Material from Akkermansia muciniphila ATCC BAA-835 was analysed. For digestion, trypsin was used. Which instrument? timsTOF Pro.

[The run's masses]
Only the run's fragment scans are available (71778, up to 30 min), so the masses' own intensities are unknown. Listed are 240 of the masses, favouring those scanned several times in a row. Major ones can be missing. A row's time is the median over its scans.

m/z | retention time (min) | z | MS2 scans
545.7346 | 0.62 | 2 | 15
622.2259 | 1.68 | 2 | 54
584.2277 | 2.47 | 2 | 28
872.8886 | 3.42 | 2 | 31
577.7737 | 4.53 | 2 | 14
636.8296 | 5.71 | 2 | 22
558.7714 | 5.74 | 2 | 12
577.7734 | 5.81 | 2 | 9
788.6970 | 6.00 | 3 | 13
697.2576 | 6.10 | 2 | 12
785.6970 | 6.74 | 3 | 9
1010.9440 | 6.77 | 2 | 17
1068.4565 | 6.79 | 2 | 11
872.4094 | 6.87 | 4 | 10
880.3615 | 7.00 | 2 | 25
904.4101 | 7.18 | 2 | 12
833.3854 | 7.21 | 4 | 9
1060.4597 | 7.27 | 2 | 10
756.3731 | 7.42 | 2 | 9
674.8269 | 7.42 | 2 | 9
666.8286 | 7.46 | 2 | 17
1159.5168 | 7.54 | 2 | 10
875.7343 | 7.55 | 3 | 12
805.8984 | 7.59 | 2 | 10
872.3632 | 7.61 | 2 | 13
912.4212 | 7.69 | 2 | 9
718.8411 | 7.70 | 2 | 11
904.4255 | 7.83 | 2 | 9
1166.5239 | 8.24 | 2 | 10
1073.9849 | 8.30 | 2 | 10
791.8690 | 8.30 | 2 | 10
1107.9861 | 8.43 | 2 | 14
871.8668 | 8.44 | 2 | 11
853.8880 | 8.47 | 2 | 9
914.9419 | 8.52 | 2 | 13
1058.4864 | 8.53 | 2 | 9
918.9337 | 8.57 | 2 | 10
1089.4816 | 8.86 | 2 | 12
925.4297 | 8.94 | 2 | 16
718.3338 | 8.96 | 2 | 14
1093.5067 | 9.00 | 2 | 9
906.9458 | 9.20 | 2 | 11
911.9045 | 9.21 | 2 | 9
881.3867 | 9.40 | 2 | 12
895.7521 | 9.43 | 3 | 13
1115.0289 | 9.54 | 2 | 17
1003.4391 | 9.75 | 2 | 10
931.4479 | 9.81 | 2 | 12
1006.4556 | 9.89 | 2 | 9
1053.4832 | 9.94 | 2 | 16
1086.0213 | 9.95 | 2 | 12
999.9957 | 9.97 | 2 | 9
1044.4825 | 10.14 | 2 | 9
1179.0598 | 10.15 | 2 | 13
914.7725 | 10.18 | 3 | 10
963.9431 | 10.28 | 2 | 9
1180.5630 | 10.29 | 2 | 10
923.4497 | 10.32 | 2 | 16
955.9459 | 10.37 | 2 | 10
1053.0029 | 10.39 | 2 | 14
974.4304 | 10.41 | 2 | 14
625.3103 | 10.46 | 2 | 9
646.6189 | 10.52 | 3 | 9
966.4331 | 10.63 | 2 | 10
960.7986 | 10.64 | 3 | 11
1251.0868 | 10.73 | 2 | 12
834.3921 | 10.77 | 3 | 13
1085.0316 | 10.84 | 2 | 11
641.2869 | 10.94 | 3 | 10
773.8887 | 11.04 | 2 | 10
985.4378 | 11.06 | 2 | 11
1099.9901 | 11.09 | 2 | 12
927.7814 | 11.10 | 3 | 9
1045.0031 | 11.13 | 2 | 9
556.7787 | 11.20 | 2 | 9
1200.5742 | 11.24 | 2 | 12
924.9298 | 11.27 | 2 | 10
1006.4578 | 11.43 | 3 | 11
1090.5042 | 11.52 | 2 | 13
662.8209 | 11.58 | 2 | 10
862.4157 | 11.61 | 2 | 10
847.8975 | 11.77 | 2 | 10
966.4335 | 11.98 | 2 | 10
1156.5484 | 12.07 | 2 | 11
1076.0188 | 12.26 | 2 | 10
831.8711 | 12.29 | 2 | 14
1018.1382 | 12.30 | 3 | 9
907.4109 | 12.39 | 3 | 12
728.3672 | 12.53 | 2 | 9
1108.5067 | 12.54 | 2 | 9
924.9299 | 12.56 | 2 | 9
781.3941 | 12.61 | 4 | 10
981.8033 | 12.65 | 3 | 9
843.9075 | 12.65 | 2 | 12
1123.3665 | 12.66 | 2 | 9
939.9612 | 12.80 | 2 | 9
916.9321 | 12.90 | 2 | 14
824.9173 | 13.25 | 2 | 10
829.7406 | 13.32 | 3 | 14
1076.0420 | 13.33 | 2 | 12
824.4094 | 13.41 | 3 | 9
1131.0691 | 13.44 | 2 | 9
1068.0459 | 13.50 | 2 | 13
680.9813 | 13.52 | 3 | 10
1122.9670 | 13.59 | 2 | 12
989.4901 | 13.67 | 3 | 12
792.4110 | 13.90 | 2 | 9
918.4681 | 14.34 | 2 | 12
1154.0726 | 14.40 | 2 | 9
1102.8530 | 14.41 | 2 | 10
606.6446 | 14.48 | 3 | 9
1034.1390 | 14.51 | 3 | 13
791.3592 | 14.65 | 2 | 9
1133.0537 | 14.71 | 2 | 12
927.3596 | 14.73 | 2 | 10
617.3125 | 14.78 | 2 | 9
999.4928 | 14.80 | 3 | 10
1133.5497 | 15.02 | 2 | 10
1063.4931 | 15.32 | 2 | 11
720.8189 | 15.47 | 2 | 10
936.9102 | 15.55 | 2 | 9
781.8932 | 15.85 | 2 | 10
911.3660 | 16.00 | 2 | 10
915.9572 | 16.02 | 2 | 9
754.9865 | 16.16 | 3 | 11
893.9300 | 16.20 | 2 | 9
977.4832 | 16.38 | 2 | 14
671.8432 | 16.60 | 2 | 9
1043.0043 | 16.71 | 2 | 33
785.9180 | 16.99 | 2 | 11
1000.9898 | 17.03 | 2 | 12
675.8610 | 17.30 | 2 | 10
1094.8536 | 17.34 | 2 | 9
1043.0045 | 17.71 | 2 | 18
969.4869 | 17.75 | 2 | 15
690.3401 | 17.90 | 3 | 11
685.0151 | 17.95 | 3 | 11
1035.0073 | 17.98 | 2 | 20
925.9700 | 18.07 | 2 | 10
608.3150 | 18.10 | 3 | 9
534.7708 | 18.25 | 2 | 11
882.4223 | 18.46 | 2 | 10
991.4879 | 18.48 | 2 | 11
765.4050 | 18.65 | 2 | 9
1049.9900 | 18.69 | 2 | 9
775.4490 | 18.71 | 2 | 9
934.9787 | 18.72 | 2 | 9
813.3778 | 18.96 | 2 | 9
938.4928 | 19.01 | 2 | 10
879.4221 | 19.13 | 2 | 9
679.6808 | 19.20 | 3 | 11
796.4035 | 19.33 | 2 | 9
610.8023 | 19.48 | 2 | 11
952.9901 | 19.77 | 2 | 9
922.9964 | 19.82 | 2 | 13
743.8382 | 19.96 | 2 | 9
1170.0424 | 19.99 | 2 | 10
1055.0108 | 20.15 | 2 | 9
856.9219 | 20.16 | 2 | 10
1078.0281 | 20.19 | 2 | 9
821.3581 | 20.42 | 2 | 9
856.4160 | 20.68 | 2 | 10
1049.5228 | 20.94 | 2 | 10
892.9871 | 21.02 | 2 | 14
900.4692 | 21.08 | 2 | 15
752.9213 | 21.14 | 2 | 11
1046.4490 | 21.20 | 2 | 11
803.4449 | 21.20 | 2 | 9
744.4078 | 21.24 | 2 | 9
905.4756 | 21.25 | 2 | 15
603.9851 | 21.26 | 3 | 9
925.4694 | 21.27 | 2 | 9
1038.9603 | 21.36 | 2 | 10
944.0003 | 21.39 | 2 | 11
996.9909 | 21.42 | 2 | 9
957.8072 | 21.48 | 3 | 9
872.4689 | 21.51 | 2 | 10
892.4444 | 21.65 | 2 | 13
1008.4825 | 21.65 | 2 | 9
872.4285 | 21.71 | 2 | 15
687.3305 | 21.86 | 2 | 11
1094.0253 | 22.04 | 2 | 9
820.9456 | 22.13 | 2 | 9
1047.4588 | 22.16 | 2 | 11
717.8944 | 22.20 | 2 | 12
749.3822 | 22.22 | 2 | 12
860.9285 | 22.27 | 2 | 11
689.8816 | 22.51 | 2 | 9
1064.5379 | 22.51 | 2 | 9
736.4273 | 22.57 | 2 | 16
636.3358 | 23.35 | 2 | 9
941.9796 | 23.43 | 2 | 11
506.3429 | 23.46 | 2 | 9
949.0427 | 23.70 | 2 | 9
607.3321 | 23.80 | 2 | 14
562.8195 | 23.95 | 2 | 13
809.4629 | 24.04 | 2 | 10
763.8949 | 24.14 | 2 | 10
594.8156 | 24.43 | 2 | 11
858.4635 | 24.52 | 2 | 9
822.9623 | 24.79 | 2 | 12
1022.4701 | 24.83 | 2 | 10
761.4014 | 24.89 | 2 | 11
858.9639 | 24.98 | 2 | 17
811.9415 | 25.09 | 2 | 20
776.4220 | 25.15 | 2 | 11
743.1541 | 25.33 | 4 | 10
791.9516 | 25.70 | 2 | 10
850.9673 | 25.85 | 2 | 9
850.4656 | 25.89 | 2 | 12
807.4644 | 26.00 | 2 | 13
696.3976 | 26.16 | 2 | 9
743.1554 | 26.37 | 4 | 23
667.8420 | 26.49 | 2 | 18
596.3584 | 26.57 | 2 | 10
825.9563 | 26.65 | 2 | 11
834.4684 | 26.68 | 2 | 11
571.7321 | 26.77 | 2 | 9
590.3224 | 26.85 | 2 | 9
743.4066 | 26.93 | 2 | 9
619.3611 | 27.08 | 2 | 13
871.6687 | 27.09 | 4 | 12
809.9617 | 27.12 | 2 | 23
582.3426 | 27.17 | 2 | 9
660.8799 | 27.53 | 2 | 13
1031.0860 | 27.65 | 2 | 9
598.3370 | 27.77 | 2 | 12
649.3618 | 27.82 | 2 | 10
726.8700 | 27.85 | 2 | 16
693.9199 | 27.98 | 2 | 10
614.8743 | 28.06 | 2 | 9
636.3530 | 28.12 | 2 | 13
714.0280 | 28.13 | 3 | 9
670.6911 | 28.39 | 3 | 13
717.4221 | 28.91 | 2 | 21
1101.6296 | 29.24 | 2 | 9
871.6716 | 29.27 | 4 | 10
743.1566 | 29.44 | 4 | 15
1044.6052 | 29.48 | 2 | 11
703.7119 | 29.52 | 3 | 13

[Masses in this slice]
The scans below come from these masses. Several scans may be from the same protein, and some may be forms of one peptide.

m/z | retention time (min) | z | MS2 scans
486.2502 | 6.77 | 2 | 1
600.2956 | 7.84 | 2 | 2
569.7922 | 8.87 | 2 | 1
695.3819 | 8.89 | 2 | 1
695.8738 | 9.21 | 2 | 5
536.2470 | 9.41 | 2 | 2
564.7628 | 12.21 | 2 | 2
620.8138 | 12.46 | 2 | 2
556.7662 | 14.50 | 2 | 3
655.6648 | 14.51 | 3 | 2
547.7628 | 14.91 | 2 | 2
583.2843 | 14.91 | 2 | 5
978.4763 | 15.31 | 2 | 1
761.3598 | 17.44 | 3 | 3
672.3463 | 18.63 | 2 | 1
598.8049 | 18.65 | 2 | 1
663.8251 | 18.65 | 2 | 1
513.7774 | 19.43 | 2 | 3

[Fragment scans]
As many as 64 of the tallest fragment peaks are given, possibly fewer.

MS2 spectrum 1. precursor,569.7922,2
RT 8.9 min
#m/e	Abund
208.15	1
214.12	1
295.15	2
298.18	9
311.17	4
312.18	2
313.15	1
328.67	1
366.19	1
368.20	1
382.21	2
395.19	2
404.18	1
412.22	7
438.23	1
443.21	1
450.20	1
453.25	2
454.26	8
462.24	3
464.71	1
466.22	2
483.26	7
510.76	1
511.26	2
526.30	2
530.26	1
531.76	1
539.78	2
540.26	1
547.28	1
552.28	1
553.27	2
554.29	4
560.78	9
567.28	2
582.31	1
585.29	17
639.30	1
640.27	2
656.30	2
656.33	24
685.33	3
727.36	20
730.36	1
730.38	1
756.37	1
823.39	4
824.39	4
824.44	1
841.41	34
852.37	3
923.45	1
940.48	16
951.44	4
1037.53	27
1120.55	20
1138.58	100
Fragment annotation: [(312.18, "y2 +HR"), (454.26, "y4 +AA"), (585.29, "y5 +M"), (656.33, "y6 +A"), (328.67, "y6^2"), (727.36, "y7 +A"), (841.41, "y8 +N"), (940.48, "y9 +V"), (1037.53, "y10 +P"), (298.18, "b3 +TPV"), (412.22, "b4 +N"), (483.26, "b5 +A"), (554.29, "b6 +A"), (685.33, "b7 +M"), (756.37, "b8 +A"), (295.15, "y2-NH3"), (639.30, "y6-NH3"), (824.39, "y8-NH3"), (923.45, "y9-NH3"), (462.24, "y9-NH3^2"), (510.76, "y10-NH3^2"), (395.19, "b4-NH3"), (466.22, "b5-NH3"), (526.30, "a6"), (560.78, "precursor-H2O^2"), (1138.58, "precursor"), (311.17, "internal PVN"), (382.21, "internal PVNA"), (453.25, "internal PVNAA")]
Assignment: TPVNAAMAAHR
Match confidence: very strong
Other contenders: none close
Protein: N5-carboxyaminoimidazole ribonucleotide mutase (purE, B2ULR5)

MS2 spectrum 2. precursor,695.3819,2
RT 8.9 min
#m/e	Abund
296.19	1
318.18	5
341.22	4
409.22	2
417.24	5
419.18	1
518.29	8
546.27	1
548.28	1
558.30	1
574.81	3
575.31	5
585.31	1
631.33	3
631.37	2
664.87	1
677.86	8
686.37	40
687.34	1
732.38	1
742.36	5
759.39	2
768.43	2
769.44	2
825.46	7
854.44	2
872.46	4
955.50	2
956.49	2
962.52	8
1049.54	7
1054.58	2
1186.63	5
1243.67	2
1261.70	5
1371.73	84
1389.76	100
Fragment annotation: [(318.18, "y3 +NGK"), (518.29, "y5 +TV"), (631.37, "y6 +I"), (768.43, "y7 +H"), (825.46, "y8 +G"), (962.52, "y9 +H"), (1049.54, "y10 +S"), (574.81, "y11^2 +V"), (1261.70, "y12 +L"), (341.22, "b3 +QLV"), (759.39, "b7"), (872.46, "b8 +I"), (1186.63, "b11 +TVN"), (1243.67, "b12 +G"), (548.28, "b5-NH3"), (742.36, "b7-NH3"), (955.50, "b9-H2O"), (956.49, "b9-NH3"), (1054.58, "b10-H2O"), (585.31, "b11-NH3^2"), (686.37, "precursor-H2O^2"), (1389.76, "precursor"), (409.22, "internal GHIT"), (419.18, "internal SHGH"), (769.44, "y7 13C")]
Assignment: QLVSHGHITVNGK
Match confidence: very strong
Other contenders: none close
Protein: Small ribosomal subunit protein uS4 (rpsD, B2UNG3)

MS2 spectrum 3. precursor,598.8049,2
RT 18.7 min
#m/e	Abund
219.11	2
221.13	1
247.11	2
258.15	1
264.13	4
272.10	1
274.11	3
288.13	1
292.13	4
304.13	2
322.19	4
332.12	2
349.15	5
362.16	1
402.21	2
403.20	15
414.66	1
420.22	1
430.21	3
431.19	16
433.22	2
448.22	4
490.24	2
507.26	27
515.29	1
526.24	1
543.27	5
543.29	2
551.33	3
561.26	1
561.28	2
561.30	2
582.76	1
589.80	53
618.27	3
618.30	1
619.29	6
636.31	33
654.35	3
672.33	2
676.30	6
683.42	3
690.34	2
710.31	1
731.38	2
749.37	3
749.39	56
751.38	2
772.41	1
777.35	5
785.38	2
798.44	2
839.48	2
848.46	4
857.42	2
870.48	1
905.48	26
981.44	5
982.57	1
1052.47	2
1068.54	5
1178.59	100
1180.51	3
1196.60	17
Fragment annotation: [(322.19, "y2 +FR"), (507.26, "y4 +GQ"), (636.31, "y5 +E"), (749.39, "y6 +L"), (848.46, "y7 +V"), (905.48, "y8 +G"), (1068.54, "y9 +Y"), (292.13, "b2 +QY"), (349.15, "b3 +G"), (448.22, "b4 +V"), (561.30, "b5 +L"), (690.34, "b6 +E"), (433.22, "y3-NH3"), (490.24, "y4-NH3"), (731.38, "y6-H2O"), (274.11, "b2-H2O"), (332.12, "b3-NH3"), (430.21, "b4-H2O"), (431.19, "b4-NH3"), (543.29, "b5-H2O"), (672.33, "b6-H2O"), (857.42, "b8-H2O"), (264.13, "a2"), (420.22, "a4"), (589.80, "precursor-H2O^2"), (1196.60, "precursor")]
Assignment: QYGVLEGQFR
Match confidence: very strong
Other contenders: none close
Protein: Small ribosomal subunit protein uS4 (rpsD, B2UNG3)

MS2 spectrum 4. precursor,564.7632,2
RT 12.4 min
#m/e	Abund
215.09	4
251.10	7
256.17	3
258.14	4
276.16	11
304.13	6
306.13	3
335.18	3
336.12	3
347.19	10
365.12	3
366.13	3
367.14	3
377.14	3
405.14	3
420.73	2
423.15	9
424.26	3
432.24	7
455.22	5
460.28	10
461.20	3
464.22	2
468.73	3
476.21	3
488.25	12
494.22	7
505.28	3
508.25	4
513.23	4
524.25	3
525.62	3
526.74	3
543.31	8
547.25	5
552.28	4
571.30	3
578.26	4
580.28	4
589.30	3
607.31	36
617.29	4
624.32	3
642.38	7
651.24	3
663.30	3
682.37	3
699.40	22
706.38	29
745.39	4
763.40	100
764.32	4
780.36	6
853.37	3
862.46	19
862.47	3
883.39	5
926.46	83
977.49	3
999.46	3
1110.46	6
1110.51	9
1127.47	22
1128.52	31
Fragment annotation: [(276.16, "y2 +EK"), (347.19, "y3 +A"), (460.28, "y4 +L"), (607.31, "y5 +M[Oxidation]"), (706.38, "y6 +V"), (763.40, "y7 +G"), (926.46, "y8 +Y"), (366.13, "b3 +SDY"), (423.15, "b4 +G"), (853.37, "b8"), (258.14, "y2-H2O"), (543.31, "y5-CH4SO"), (589.30, "y5-H2O"), (642.38, "y6-CH4SO"), (699.40, "y7-CH4SO"), (745.39, "y7-H2O"), (455.22, "y8-NH3^2"), (977.49, "y9-CH4SO"), (405.14, "b4-H2O"), (651.24, "b6-H2O"), (764.32, "b7-H2O"), (1128.52, "precursor"), (304.13, "internal GVM[Oxidation]"), (336.12, "internal DYG"), (461.20, "internal M[Oxidation]LAE")]
Assignment: SDYGVM[Oxidation]LAEK
Match confidence: very strong
Other contenders: none close
Protein: Small ribosomal subunit protein uS4 (rpsD, B2UNG3)

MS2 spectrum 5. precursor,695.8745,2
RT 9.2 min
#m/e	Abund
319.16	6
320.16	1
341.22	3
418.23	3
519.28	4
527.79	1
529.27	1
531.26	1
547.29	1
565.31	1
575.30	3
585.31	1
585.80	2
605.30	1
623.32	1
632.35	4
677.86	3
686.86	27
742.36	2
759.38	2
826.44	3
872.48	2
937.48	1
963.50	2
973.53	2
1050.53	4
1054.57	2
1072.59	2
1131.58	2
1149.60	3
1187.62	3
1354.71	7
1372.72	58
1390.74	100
Relative to scan 2, the neutral mass is about 0.99 Da heavier. The peaks in common include scan 2's b3, b7 and b8. Shifted by that mass: that scan's b11 to 1187.62, y3 to 319.16, y5 to 519.28, y8 to 826.44, y9 to 963.50.
Fragment annotation: [(319.16, "y3 +N[Deamidated]GK"), (418.23, "y4 +V"), (519.28, "y5 +T"), (826.44, "y8 +GHI"), (963.50, "y9 +H"), (1050.53, "y10 +S"), (1149.60, "y11 +V"), (575.30, "y11^2"), (341.22, "b3 +QLV"), (565.31, "b5 +SH"), (759.38, "b7 +GH"), (872.48, "b8 +I"), (973.53, "b9 +T"), (1072.59, "b10 +V"), (1187.62, "b11 +N[Deamidated]"), (1131.58, "y11-H2O"), (623.32, "y12-NH3^2"), (547.29, "b5-H2O"), (605.30, "b6-NH3"), (742.36, "b7-NH3"), (1054.57, "b10-H2O"), (527.79, "b10-H2O^2"), (585.31, "b11-H2O^2"), (585.80, "b11-NH3^2"), (686.86, "precursor-H2O^2"), (1390.74, "precursor")]
Assignment: QLVSHGHITVN[Deamidated]GK
Match confidence: very strong
Other contenders: none close
Protein: Small ribosomal subunit protein uS4 (rpsD, B2UNG3)

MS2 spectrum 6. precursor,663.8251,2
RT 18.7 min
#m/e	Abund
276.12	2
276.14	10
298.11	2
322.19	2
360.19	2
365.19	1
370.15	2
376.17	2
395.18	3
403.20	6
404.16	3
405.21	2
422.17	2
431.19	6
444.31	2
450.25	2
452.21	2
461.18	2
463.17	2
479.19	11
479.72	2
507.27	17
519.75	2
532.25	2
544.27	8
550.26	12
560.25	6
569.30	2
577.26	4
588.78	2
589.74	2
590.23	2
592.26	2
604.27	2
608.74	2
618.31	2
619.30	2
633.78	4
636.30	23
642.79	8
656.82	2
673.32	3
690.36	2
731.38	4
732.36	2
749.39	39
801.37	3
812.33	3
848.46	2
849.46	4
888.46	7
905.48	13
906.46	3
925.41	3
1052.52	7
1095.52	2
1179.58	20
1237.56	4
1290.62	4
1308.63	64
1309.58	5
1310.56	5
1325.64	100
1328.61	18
Fragment annotation: [(322.19, "y2 +FR"), (450.25, "y3 +Q"), (507.27, "y4 +G"), (636.30, "y5 +E"), (749.39, "y6 +L"), (848.46, "y7 +V"), (905.48, "y8 +G"), (1179.58, "y10 +Q[Ammonia-loss]Y"), (422.17, "b3 +FQ[Ammonia-loss]Y"), (479.19, "b4 +G"), (618.31, "y5-H2O"), (731.38, "y6-H2O"), (732.36, "y6-NH3"), (888.46, "y8-NH3"), (404.16, "b3-H2O"), (461.18, "b4-H2O"), (560.25, "b5-H2O"), (431.19, "internal Q[Ammonia-loss]YGV")]
Assignment: FQ[Ammonia-loss]YGVLEGQFR
Match confidence: weak
Other contenders: none close
Protein: Small ribosomal subunit protein uS4 (rpsD, B2UNG3), if the peptide is right

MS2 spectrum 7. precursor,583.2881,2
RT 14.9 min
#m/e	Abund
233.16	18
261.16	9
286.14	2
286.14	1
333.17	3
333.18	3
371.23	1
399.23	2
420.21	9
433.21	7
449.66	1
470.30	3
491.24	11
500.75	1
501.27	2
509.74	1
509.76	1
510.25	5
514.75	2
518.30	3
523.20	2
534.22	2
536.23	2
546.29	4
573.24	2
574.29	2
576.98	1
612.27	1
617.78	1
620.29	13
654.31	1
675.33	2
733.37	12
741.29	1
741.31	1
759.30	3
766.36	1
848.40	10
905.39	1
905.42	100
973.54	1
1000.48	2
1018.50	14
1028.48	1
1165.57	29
Fragment annotation: [(333.17, "y3 +GEK"), (420.21, "y4 +S"), (491.24, "y5 +A"), (620.29, "y6 +E"), (733.37, "y7 +L"), (848.40, "y8 +D"), (905.42, "y9 +G"), (1018.50, "y10 +L"), (509.76, "y10^2"), (261.16, "b2 +FL"), (433.21, "b4 +GD"), (546.29, "b5 +L"), (675.33, "b6 +E"), (1000.48, "y10-H2O"), (500.75, "y10-H2O^2"), (233.16, "a2"), (518.30, "a5"), (574.29, "precursor-H2O^2"), (1165.57, "precursor"), (286.14, "internal LGD")]
Assignment: FLGDLEASGEK
Match confidence: very strong
Other contenders: none close
Protein: N5-carboxyaminoimidazole ribonucleotide mutase (purE, B2ULR5)

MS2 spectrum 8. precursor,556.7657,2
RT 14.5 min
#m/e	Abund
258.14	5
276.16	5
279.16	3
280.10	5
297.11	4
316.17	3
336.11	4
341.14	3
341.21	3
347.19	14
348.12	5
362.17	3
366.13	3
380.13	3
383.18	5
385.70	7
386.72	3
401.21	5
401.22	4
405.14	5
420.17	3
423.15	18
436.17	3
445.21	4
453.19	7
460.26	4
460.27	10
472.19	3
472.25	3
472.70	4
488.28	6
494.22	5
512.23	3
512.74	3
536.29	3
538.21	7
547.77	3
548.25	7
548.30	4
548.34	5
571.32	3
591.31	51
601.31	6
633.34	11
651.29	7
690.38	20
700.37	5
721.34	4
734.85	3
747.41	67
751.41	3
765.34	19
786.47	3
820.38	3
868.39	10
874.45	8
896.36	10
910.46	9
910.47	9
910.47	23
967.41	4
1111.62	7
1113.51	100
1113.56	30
Compared with scan 4, this peptide measures about 15.99 Da lighter. Shared peaks include that scan's b3, b4, y2, y3 and y4. Moved by the same mass: scan 4's y5 to 591.31, y6 to 690.38, y7 to 747.41, y8 to 910.47.
Fragment annotation: [(276.16, "y2 +EK"), (347.19, "y3 +A"), (460.27, "y4 +L"), (591.31, "y5 +M"), (690.38, "y6 +V"), (747.41, "y7 +G"), (910.47, "y8 +Y"), (366.13, "b3 +SDY"), (423.15, "b4 +G"), (258.14, "y2-H2O"), (348.12, "b3-H2O"), (405.14, "b4-H2O"), (547.77, "precursor-H2O^2"), (548.25, "precursor-NH3^2"), (445.21, "internal MLAE")]
Assignment: SDYGVMLAEK
Match confidence: very strong
Other contenders: none close
Protein: Small ribosomal subunit protein uS4 (rpsD, B2UNG3)

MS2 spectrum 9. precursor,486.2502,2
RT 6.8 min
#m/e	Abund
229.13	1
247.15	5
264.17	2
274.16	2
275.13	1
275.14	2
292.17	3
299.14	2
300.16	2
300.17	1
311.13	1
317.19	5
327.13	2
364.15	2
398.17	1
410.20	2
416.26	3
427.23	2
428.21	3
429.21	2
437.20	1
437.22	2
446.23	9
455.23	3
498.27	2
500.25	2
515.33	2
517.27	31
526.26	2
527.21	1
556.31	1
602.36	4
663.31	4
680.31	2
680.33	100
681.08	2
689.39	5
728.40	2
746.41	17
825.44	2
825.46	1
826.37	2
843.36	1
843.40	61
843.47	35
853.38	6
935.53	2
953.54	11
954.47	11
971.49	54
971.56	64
Fragment annotation: [(317.19, "y3 +AAR"), (446.23, "y4 +E"), (517.27, "y5 +A"), (680.33, "y6 +Y"), (843.40, "y7 +Y"), (292.17, "b2 +KY"), (455.23, "b3 +Y"), (526.26, "b4 +A"), (229.13, "y2-NH3"), (300.17, "y3-NH3"), (429.21, "y4-NH3"), (663.31, "y6-NH3"), (826.37, "y7-NH3"), (274.16, "b2-H2O"), (275.14, "b2-NH3"), (437.22, "b3-H2O"), (264.17, "a2"), (427.23, "a3"), (498.27, "a4"), (971.49, "precursor"), (299.14, "internal YY-CO"), (327.13, "internal YY"), (364.15, "internal YAE"), (398.17, "internal YYA"), (527.21, "internal YYAE")]
Assignment: KYYAEAAR
Match confidence: very strong
Other contenders: none close
Protein: Small ribosomal subunit protein uS4 (rpsD, B2UNG3)

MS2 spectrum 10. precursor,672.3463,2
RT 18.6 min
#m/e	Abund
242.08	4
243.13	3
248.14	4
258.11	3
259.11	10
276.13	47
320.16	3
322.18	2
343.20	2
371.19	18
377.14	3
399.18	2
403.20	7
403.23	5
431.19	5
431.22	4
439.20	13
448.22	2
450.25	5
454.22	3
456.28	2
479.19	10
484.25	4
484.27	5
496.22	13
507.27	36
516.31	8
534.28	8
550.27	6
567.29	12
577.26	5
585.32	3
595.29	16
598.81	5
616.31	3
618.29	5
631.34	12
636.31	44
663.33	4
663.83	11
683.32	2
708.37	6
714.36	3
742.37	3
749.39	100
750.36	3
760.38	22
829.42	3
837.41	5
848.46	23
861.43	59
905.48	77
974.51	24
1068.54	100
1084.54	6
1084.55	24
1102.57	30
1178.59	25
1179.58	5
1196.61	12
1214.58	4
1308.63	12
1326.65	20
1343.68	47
Relative to scan 3, the neutral mass is about 147.08 Da heavier. The peaks in common include that scan's y2, y4, y5, y6, y7, y8 and y9. Shifted by that mass: scan 3's b4 to 595.29 (b5 here), b5 to 708.37 (b6 here), b6 to 837.41 (b7 here).
Fragment annotation: [(322.18, "y2 +FR"), (450.25, "y3 +Q"), (507.27, "y4 +G"), (636.31, "y5 +E"), (749.39, "y6 +L"), (848.46, "y7 +V"), (905.48, "y8 +G"), (1068.54, "y9 +Y"), (1196.61, "y10 +Q"), (598.81, "y10^2"), (276.13, "b2 +FQ"), (439.20, "b3 +Y"), (496.22, "b4 +G"), (595.29, "b5 +V"), (708.37, "b6 +L"), (837.41, "b7 +E"), (618.29, "y5-H2O"), (1178.59, "y10-H2O"), (1179.58, "y10-NH3"), (259.11, "b2-NH3"), (479.19, "b4-NH3"), (248.14, "a2"), (567.29, "a5"), (663.33, "precursor-H2O^2"), (663.83, "precursor-NH3^2"), (1343.68, "precursor"), (320.16, "internal YGV"), (448.22, "internal QYGV")]
Assignment: FQYGVLEGQFR
Match confidence: strong
Other contenders: none close
Protein: Small ribosomal subunit protein uS4 (rpsD, B2UNG3)
Looks chimeric with: LEQLTEDLLDR (2+), giving b2 243.13, b3 371.19, y3 403.23, b4 484.27, y4 516.31, b5 585.32, y5 631.34, b6 714.36, y6 760.38, y7 861.43, y8 974.51, y9 1102.57

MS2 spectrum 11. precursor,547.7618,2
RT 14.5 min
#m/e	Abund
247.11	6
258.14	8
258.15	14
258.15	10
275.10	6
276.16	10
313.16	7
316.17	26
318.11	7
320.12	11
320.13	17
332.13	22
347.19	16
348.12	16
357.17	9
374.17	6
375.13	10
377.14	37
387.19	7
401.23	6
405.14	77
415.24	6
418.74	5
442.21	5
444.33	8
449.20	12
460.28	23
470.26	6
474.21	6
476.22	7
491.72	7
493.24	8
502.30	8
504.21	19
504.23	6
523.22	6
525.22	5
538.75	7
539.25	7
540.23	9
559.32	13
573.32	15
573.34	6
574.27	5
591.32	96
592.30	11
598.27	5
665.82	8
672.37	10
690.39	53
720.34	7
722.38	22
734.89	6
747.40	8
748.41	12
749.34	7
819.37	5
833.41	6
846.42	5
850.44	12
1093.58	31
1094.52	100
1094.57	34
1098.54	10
Relative to scan 8, the neutral mass is about 18.01 Da lighter. The peaks in common include scan 8's y2, y3, y4, y5, y6 and y7. Moved by the same mass: scan 8's b3 to 348.12, b4 to 405.14.
Fragment annotation: [(276.16, "y2 +EK"), (347.19, "y3 +A"), (460.28, "y4 +L"), (591.32, "y5 +M"), (690.39, "y6 +V"), (747.40, "y7 +G"), (348.12, "b3 +S[Dehydrated]DY"), (405.14, "b4 +G"), (504.21, "b5 +V"), (819.37, "b8 +MLA"), (258.15, "y2-H2O"), (573.32, "y5-H2O"), (672.37, "y6-H2O"), (320.13, "a3"), (377.14, "a4"), (538.75, "precursor-H2O^2"), (539.25, "precursor-NH3^2"), (1094.52, "precursor"), (316.17, "internal MLA"), (415.24, "internal VMLA")]
Assignment: S[Dehydrated]DYGVMLAEK
Match confidence: weak
Other contenders: SD[Dehydrated]YGVMLAEK - weak
The doubt is over which residue is modified.
Protein: Small ribosomal subunit protein uS4 (rpsD, B2UNG3)

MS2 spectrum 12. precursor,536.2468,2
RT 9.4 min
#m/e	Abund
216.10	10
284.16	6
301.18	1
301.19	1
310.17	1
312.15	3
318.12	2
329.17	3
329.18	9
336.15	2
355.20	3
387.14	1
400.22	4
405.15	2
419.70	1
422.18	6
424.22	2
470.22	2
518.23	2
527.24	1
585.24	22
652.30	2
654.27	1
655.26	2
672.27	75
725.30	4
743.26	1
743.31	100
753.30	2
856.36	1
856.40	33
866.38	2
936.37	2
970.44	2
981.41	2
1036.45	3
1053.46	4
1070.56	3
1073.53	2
Fragment annotation: [(422.18, "y3 +SC[Carbamidomethyl]R"), (585.24, "y4 +Y"), (672.27, "y5 +S"), (743.31, "y6 +A"), (856.40, "y7 +I"), (970.44, "y8 +N"), (216.10, "b2 +TN"), (329.18, "b3 +I"), (400.22, "b4 +A"), (318.12, "y2-NH3"), (405.15, "y3-NH3"), (654.27, "y5-H2O"), (725.30, "y6-H2O"), (419.70, "y7-H2O^2"), (312.15, "b3-NH3"), (470.22, "b5-NH3"), (301.19, "a3"), (527.24, "precursor-H2O^2")]
Assignment: TNIASYSC[Carbamidomethyl]R
Match confidence: very strong
Other contenders: none close
Protein: Small ribosomal subunit protein uS4 (rpsD, B2UNG3)

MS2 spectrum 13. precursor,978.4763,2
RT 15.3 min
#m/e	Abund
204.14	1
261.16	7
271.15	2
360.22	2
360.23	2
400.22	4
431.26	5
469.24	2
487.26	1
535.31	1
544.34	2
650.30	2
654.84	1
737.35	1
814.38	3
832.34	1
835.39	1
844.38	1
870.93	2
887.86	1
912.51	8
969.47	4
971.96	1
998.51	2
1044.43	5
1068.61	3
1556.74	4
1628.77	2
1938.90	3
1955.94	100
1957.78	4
Fragment annotation: [(261.16, "y3 +GGK"), (360.22, "y4 +V"), (431.26, "y5 +A"), (544.34, "y6 +I"), (912.51, "y10"), (1068.61, "y11 +R"), (1556.74, "y15"), (814.38, "y16^2 +A"), (870.93, "y17^2 +I"), (400.22, "b4"), (487.26, "b5 +S"), (650.30, "b6 +Y"), (737.35, "b7 +S"), (1044.43, "b9 +C[Trioxidation]R"), (469.24, "b5-H2O"), (969.47, "precursor-H2O^2"), (1955.94, "precursor")]
Assignment: TNIASYSC[Trioxidation]RPGDVIAVGGK
Match confidence: strong
Other contenders: none close
Protein: Small ribosomal subunit protein uS4 (rpsD, B2UNG3)

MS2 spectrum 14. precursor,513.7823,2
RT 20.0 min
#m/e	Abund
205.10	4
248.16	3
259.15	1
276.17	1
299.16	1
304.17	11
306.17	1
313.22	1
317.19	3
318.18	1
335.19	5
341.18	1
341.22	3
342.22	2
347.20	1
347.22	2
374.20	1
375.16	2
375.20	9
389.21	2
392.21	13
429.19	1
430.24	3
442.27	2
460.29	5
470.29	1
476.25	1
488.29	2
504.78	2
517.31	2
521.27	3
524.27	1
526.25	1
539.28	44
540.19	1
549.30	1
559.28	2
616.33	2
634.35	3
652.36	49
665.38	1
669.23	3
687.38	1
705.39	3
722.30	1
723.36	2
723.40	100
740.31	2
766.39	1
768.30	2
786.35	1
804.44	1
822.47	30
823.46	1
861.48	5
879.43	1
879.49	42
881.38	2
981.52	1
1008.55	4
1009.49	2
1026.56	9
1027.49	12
Fragment annotation: [(248.16, "y2 +TK"), (335.19, "y3 +S"), (392.21, "y4 +G"), (539.28, "y5 +F"), (652.36, "y6 +L"), (723.40, "y7 +A"), (822.47, "y8 +V"), (879.49, "y9 +G"), (205.10, "b2 +FG"), (304.17, "b3 +V"), (375.20, "b4 +A"), (488.29, "b5 +L"), (317.19, "y3-H2O"), (374.20, "y4-H2O"), (521.27, "y5-H2O"), (634.35, "y6-H2O"), (705.39, "y7-H2O"), (861.48, "y9-H2O"), (276.17, "a3"), (347.20, "a4"), (460.29, "a5"), (504.78, "precursor-H2O^2"), (1026.56, "precursor"), (318.18, "internal LFG"), (389.21, "internal ALFG")]
Assignment: FGVALFGSTK
Match confidence: very strong
Other contenders: none close
Protein: Small ribosomal subunit protein uS4 (rpsD, B2UNG3)

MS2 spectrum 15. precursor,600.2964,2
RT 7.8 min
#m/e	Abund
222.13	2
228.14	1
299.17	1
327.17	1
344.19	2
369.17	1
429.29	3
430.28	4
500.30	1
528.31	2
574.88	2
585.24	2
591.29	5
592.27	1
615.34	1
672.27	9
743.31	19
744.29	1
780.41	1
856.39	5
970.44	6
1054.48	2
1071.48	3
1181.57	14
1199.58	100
Relative to scan 12, this peptide measures about 128.10 Da heavier. Recurring here: scan 12's y4, y5, y6, y7 and y8. Shifted by that mass: scan 12's b2 to 344.19 (b3 here), b4 to 528.31 (b5 here).
Fragment annotation: [(585.24, "y4"), (672.27, "y5 +S"), (743.31, "y6 +A"), (856.39, "y7 +I"), (970.44, "y8 +N"), (1071.48, "y9 +T"), (344.19, "b3 +KTN"), (528.31, "b5 +IA"), (615.34, "b6 +S"), (591.29, "precursor-H2O^2"), (1199.58, "precursor")]
Assignment: KTNIASYSC[Carbamidomethyl]R
Match confidence: very strong
Other contenders: none close
Protein: Small ribosomal subunit protein uS4 (rpsD, B2UNG3)

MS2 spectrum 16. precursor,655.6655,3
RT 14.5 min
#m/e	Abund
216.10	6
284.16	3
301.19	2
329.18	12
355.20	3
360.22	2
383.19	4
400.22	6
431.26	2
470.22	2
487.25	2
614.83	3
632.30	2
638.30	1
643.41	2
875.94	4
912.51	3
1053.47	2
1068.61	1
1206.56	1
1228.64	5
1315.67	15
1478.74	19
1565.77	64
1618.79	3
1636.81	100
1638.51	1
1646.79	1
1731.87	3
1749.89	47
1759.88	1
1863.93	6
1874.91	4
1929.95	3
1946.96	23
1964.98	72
Against scan 13, this peptide measures about 9.04 Da heavier. Shared peaks include scan 13's b4, b5, y4, y5, y10 and y11. Moved by the same mass: that scan's b9 to 1053.47, y15 to 1565.77.
Fragment annotation: [(360.22, "y4"), (431.26, "y5 +A"), (643.41, "y7 +VI"), (912.51, "y10 +PGD"), (1068.61, "y11 +R"), (1228.64, "y12 +C[Carbamidomethyl]"), (614.83, "y12^2"), (1315.67, "y13 +S"), (1478.74, "y14 +Y"), (1565.77, "y15 +S"), (1636.81, "y16 +A"), (1749.89, "y17 +I"), (1863.93, "y18 +N"), (216.10, "b2 +TN"), (329.18, "b3 +I"), (400.22, "b4 +A"), (487.25, "b5 +S"), (1053.47, "b9"), (1618.79, "y16-H2O"), (1731.87, "y17-H2O"), (383.19, "b4-NH3"), (470.22, "b5-NH3"), (632.30, "b6-H2O"), (301.19, "a3"), (1964.98, "precursor")]
Assignment: TNIASYSC[Carbamidomethyl]RPGDVIAVGGK
Match confidence: very strong
Other contenders: none close
Protein: Small ribosomal subunit protein uS4 (rpsD, B2UNG3)

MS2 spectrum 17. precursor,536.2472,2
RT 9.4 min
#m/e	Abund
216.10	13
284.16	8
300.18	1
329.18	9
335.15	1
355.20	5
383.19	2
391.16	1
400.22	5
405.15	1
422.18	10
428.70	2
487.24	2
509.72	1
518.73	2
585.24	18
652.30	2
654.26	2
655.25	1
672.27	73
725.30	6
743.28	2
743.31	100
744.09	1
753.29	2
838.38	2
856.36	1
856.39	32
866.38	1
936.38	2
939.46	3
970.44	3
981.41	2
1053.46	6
Same precursor as scan 12 and at about the same time. Recurring here: that scan's b3, b4, y3, y4, y5, y6, y7 and y8.
Fragment annotation: [(335.15, "y2 +C[Carbamidomethyl]R"), (422.18, "y3 +S"), (585.24, "y4 +Y"), (672.27, "y5 +S"), (743.31, "y6 +A"), (856.39, "y7 +I"), (428.70, "y7^2"), (970.44, "y8 +N"), (216.10, "b2 +TN"), (329.18, "b3 +I"), (400.22, "b4 +A"), (487.24, "b5 +S"), (405.15, "y3-NH3"), (654.26, "y5-H2O"), (655.25, "y5-NH3"), (725.30, "y6-H2O"), (838.38, "y7-H2O"), (383.19, "b4-NH3")]
Assignment: TNIASYSC[Carbamidomethyl]R
Match confidence: very strong
Other contenders: none close
Protein: Small ribosomal subunit protein uS4 (rpsD, B2UNG3)

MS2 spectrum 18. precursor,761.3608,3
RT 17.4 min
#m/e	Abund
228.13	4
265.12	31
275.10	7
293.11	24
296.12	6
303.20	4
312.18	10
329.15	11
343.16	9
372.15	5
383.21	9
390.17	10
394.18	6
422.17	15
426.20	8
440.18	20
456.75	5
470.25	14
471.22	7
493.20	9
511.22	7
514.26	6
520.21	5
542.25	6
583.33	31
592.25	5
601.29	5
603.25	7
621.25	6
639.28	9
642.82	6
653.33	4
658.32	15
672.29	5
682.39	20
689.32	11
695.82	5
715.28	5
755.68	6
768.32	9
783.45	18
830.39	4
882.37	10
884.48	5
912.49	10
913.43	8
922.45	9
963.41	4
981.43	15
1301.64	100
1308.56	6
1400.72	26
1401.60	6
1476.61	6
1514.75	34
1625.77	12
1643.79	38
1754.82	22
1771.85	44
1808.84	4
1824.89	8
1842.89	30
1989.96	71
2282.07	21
Fragment annotation: [(312.18, "y2 +HR"), (383.21, "y3 +A"), (470.25, "y4 +S"), (583.33, "y5 +L"), (682.39, "y6 +V"), (783.45, "y7 +T"), (912.49, "y8 +E"), (456.75, "y8^2"), (1301.64, "y11 +PYE"), (1400.72, "y12 +V"), (1514.75, "y13 +N"), (1643.79, "y14 +E"), (1771.85, "y15 +Q"), (1842.89, "y16 +A"), (1989.96, "y17 +F"), (293.11, "b2 +EY"), (440.18, "b3 +F"), (511.22, "b4 +A"), (639.28, "b5 +Q"), (768.32, "b6 +E"), (882.37, "b7 +N"), (981.43, "b8 +V"), (642.82, "y11-NH3^2"), (1625.77, "y14-H2O"), (1754.82, "y15-NH3"), (1824.89, "y16-H2O"), (913.43, "y16-NH3^2"), (275.10, "b2-H2O"), (422.17, "b3-H2O"), (493.20, "b4-H2O"), (963.41, "b8-H2O"), (265.12, "a2"), (755.68, "precursor-NH3^3"), (2282.07, "precursor"), (372.15, "internal QEN"), (390.17, "internal PYE"), (471.22, "internal QENV")]
Assignment: EYFAQENVPYEETVLSAHR
Match confidence: very strong
Other contenders: none close
Protein: N5-carboxyaminoimidazole ribonucleotide mutase (purE, B2ULR5)

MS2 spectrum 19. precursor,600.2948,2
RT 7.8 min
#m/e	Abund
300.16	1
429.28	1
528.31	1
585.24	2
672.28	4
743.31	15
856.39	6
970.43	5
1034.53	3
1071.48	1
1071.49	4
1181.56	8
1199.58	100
The same precursor as scan 15 and at about the same time. Shared peaks include scan 15's b5, y4, y5, y6, y7, y8 and y9.
Fragment annotation: [(585.24, "y4"), (672.28, "y5 +S"), (743.31, "y6 +A"), (856.39, "y7 +I"), (970.43, "y8 +N"), (1071.49, "y9 +T"), (528.31, "b5"), (1199.58, "precursor")]
Assignment: KTNIASYSC[Carbamidomethyl]R
Match confidence: very strong
Other contenders: none close
Protein: Small ribosomal subunit protein uS4 (rpsD, B2UNG3)

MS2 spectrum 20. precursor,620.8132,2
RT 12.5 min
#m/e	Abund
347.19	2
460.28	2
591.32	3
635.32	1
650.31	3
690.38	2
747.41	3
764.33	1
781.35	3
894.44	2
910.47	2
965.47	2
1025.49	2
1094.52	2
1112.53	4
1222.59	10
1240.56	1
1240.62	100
Against scan 8, the neutral mass is about 128.10 Da heavier. The peaks in common include that scan's y3, y4, y5, y6, y7 and y8.
Fragment annotation: [(347.19, "y3 +AEK"), (460.28, "y4 +L"), (591.32, "y5 +M"), (690.38, "y6 +V"), (747.41, "y7 +G"), (910.47, "y8 +Y"), (1025.49, "y9 +D"), (1112.53, "y10 +S"), (650.31, "b6"), (781.35, "b7 +M"), (894.44, "b8 +L"), (965.47, "b9 +A"), (1094.52, "b10 +E"), (764.33, "b7-NH3"), (1240.62, "precursor")]
Assignment: KSDYGVMLAEK
Match confidence: very strong
Other contenders: none close
Protein: Small ribosomal subunit protein uS4 (rpsD, B2UNG3)

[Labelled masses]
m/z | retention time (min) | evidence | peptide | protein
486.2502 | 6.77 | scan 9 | KYYAEAAR | rpsD
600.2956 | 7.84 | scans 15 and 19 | KTNIASYSC[Carbamidomethyl]R | rpsD
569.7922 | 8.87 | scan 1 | TPVNAAMAAHR | purE
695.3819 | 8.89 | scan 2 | QLVSHGHITVNGK | rpsD
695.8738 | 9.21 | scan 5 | QLVSHGHITVN[Deamidated]GK | rpsD
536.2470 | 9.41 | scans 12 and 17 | TNIASYSC[Carbamidomethyl]R | rpsD
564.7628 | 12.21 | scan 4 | SDYGVM[Oxidation]LAEK | rpsD
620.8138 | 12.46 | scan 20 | KSDYGVMLAEK | rpsD
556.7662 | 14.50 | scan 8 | SDYGVMLAEK | rpsD
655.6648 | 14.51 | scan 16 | TNIASYSC[Carbamidomethyl]RPGDVIAVGGK | rpsD
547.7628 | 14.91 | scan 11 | S[Dehydrated]DYGVMLAEK (site uncertain) | rpsD
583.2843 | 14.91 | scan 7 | FLGDLEASGEK | purE
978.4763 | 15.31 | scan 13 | TNIASYSC[Trioxidation]RPGDVIAVGGK | rpsD
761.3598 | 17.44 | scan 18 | EYFAQENVPYEETVLSAHR | purE
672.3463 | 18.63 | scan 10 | FQYGVLEGQFR | rpsD
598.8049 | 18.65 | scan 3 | QYGVLEGQFR | rpsD
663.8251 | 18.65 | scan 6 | FQ[Ammonia-loss]YGVLEGQFR (only a guess) | rpsD, if the peptide is right
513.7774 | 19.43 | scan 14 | FGVALFGSTK | rpsD

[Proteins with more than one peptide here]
- Scans 1, 7 and 18: 3 peptides of N5-carboxyaminoimidazole ribonucleotide mutase (purE, B2ULR5). These scans cover residues 21-39, 47-57 and 119-129 of its 136 residues.
- Scans 2, 3, 4, 5, 8, 9, 10, 11, 12, 13, 14, 15, 16, 17, 19 and 20: 10 peptides of Small ribosomal subunit protein uS4 (rpsD, B2UNG3). These scans cover residues 15-24, 45-55, 60-78 and 113-145 of its 203 residues. Scan 6 may belong here too.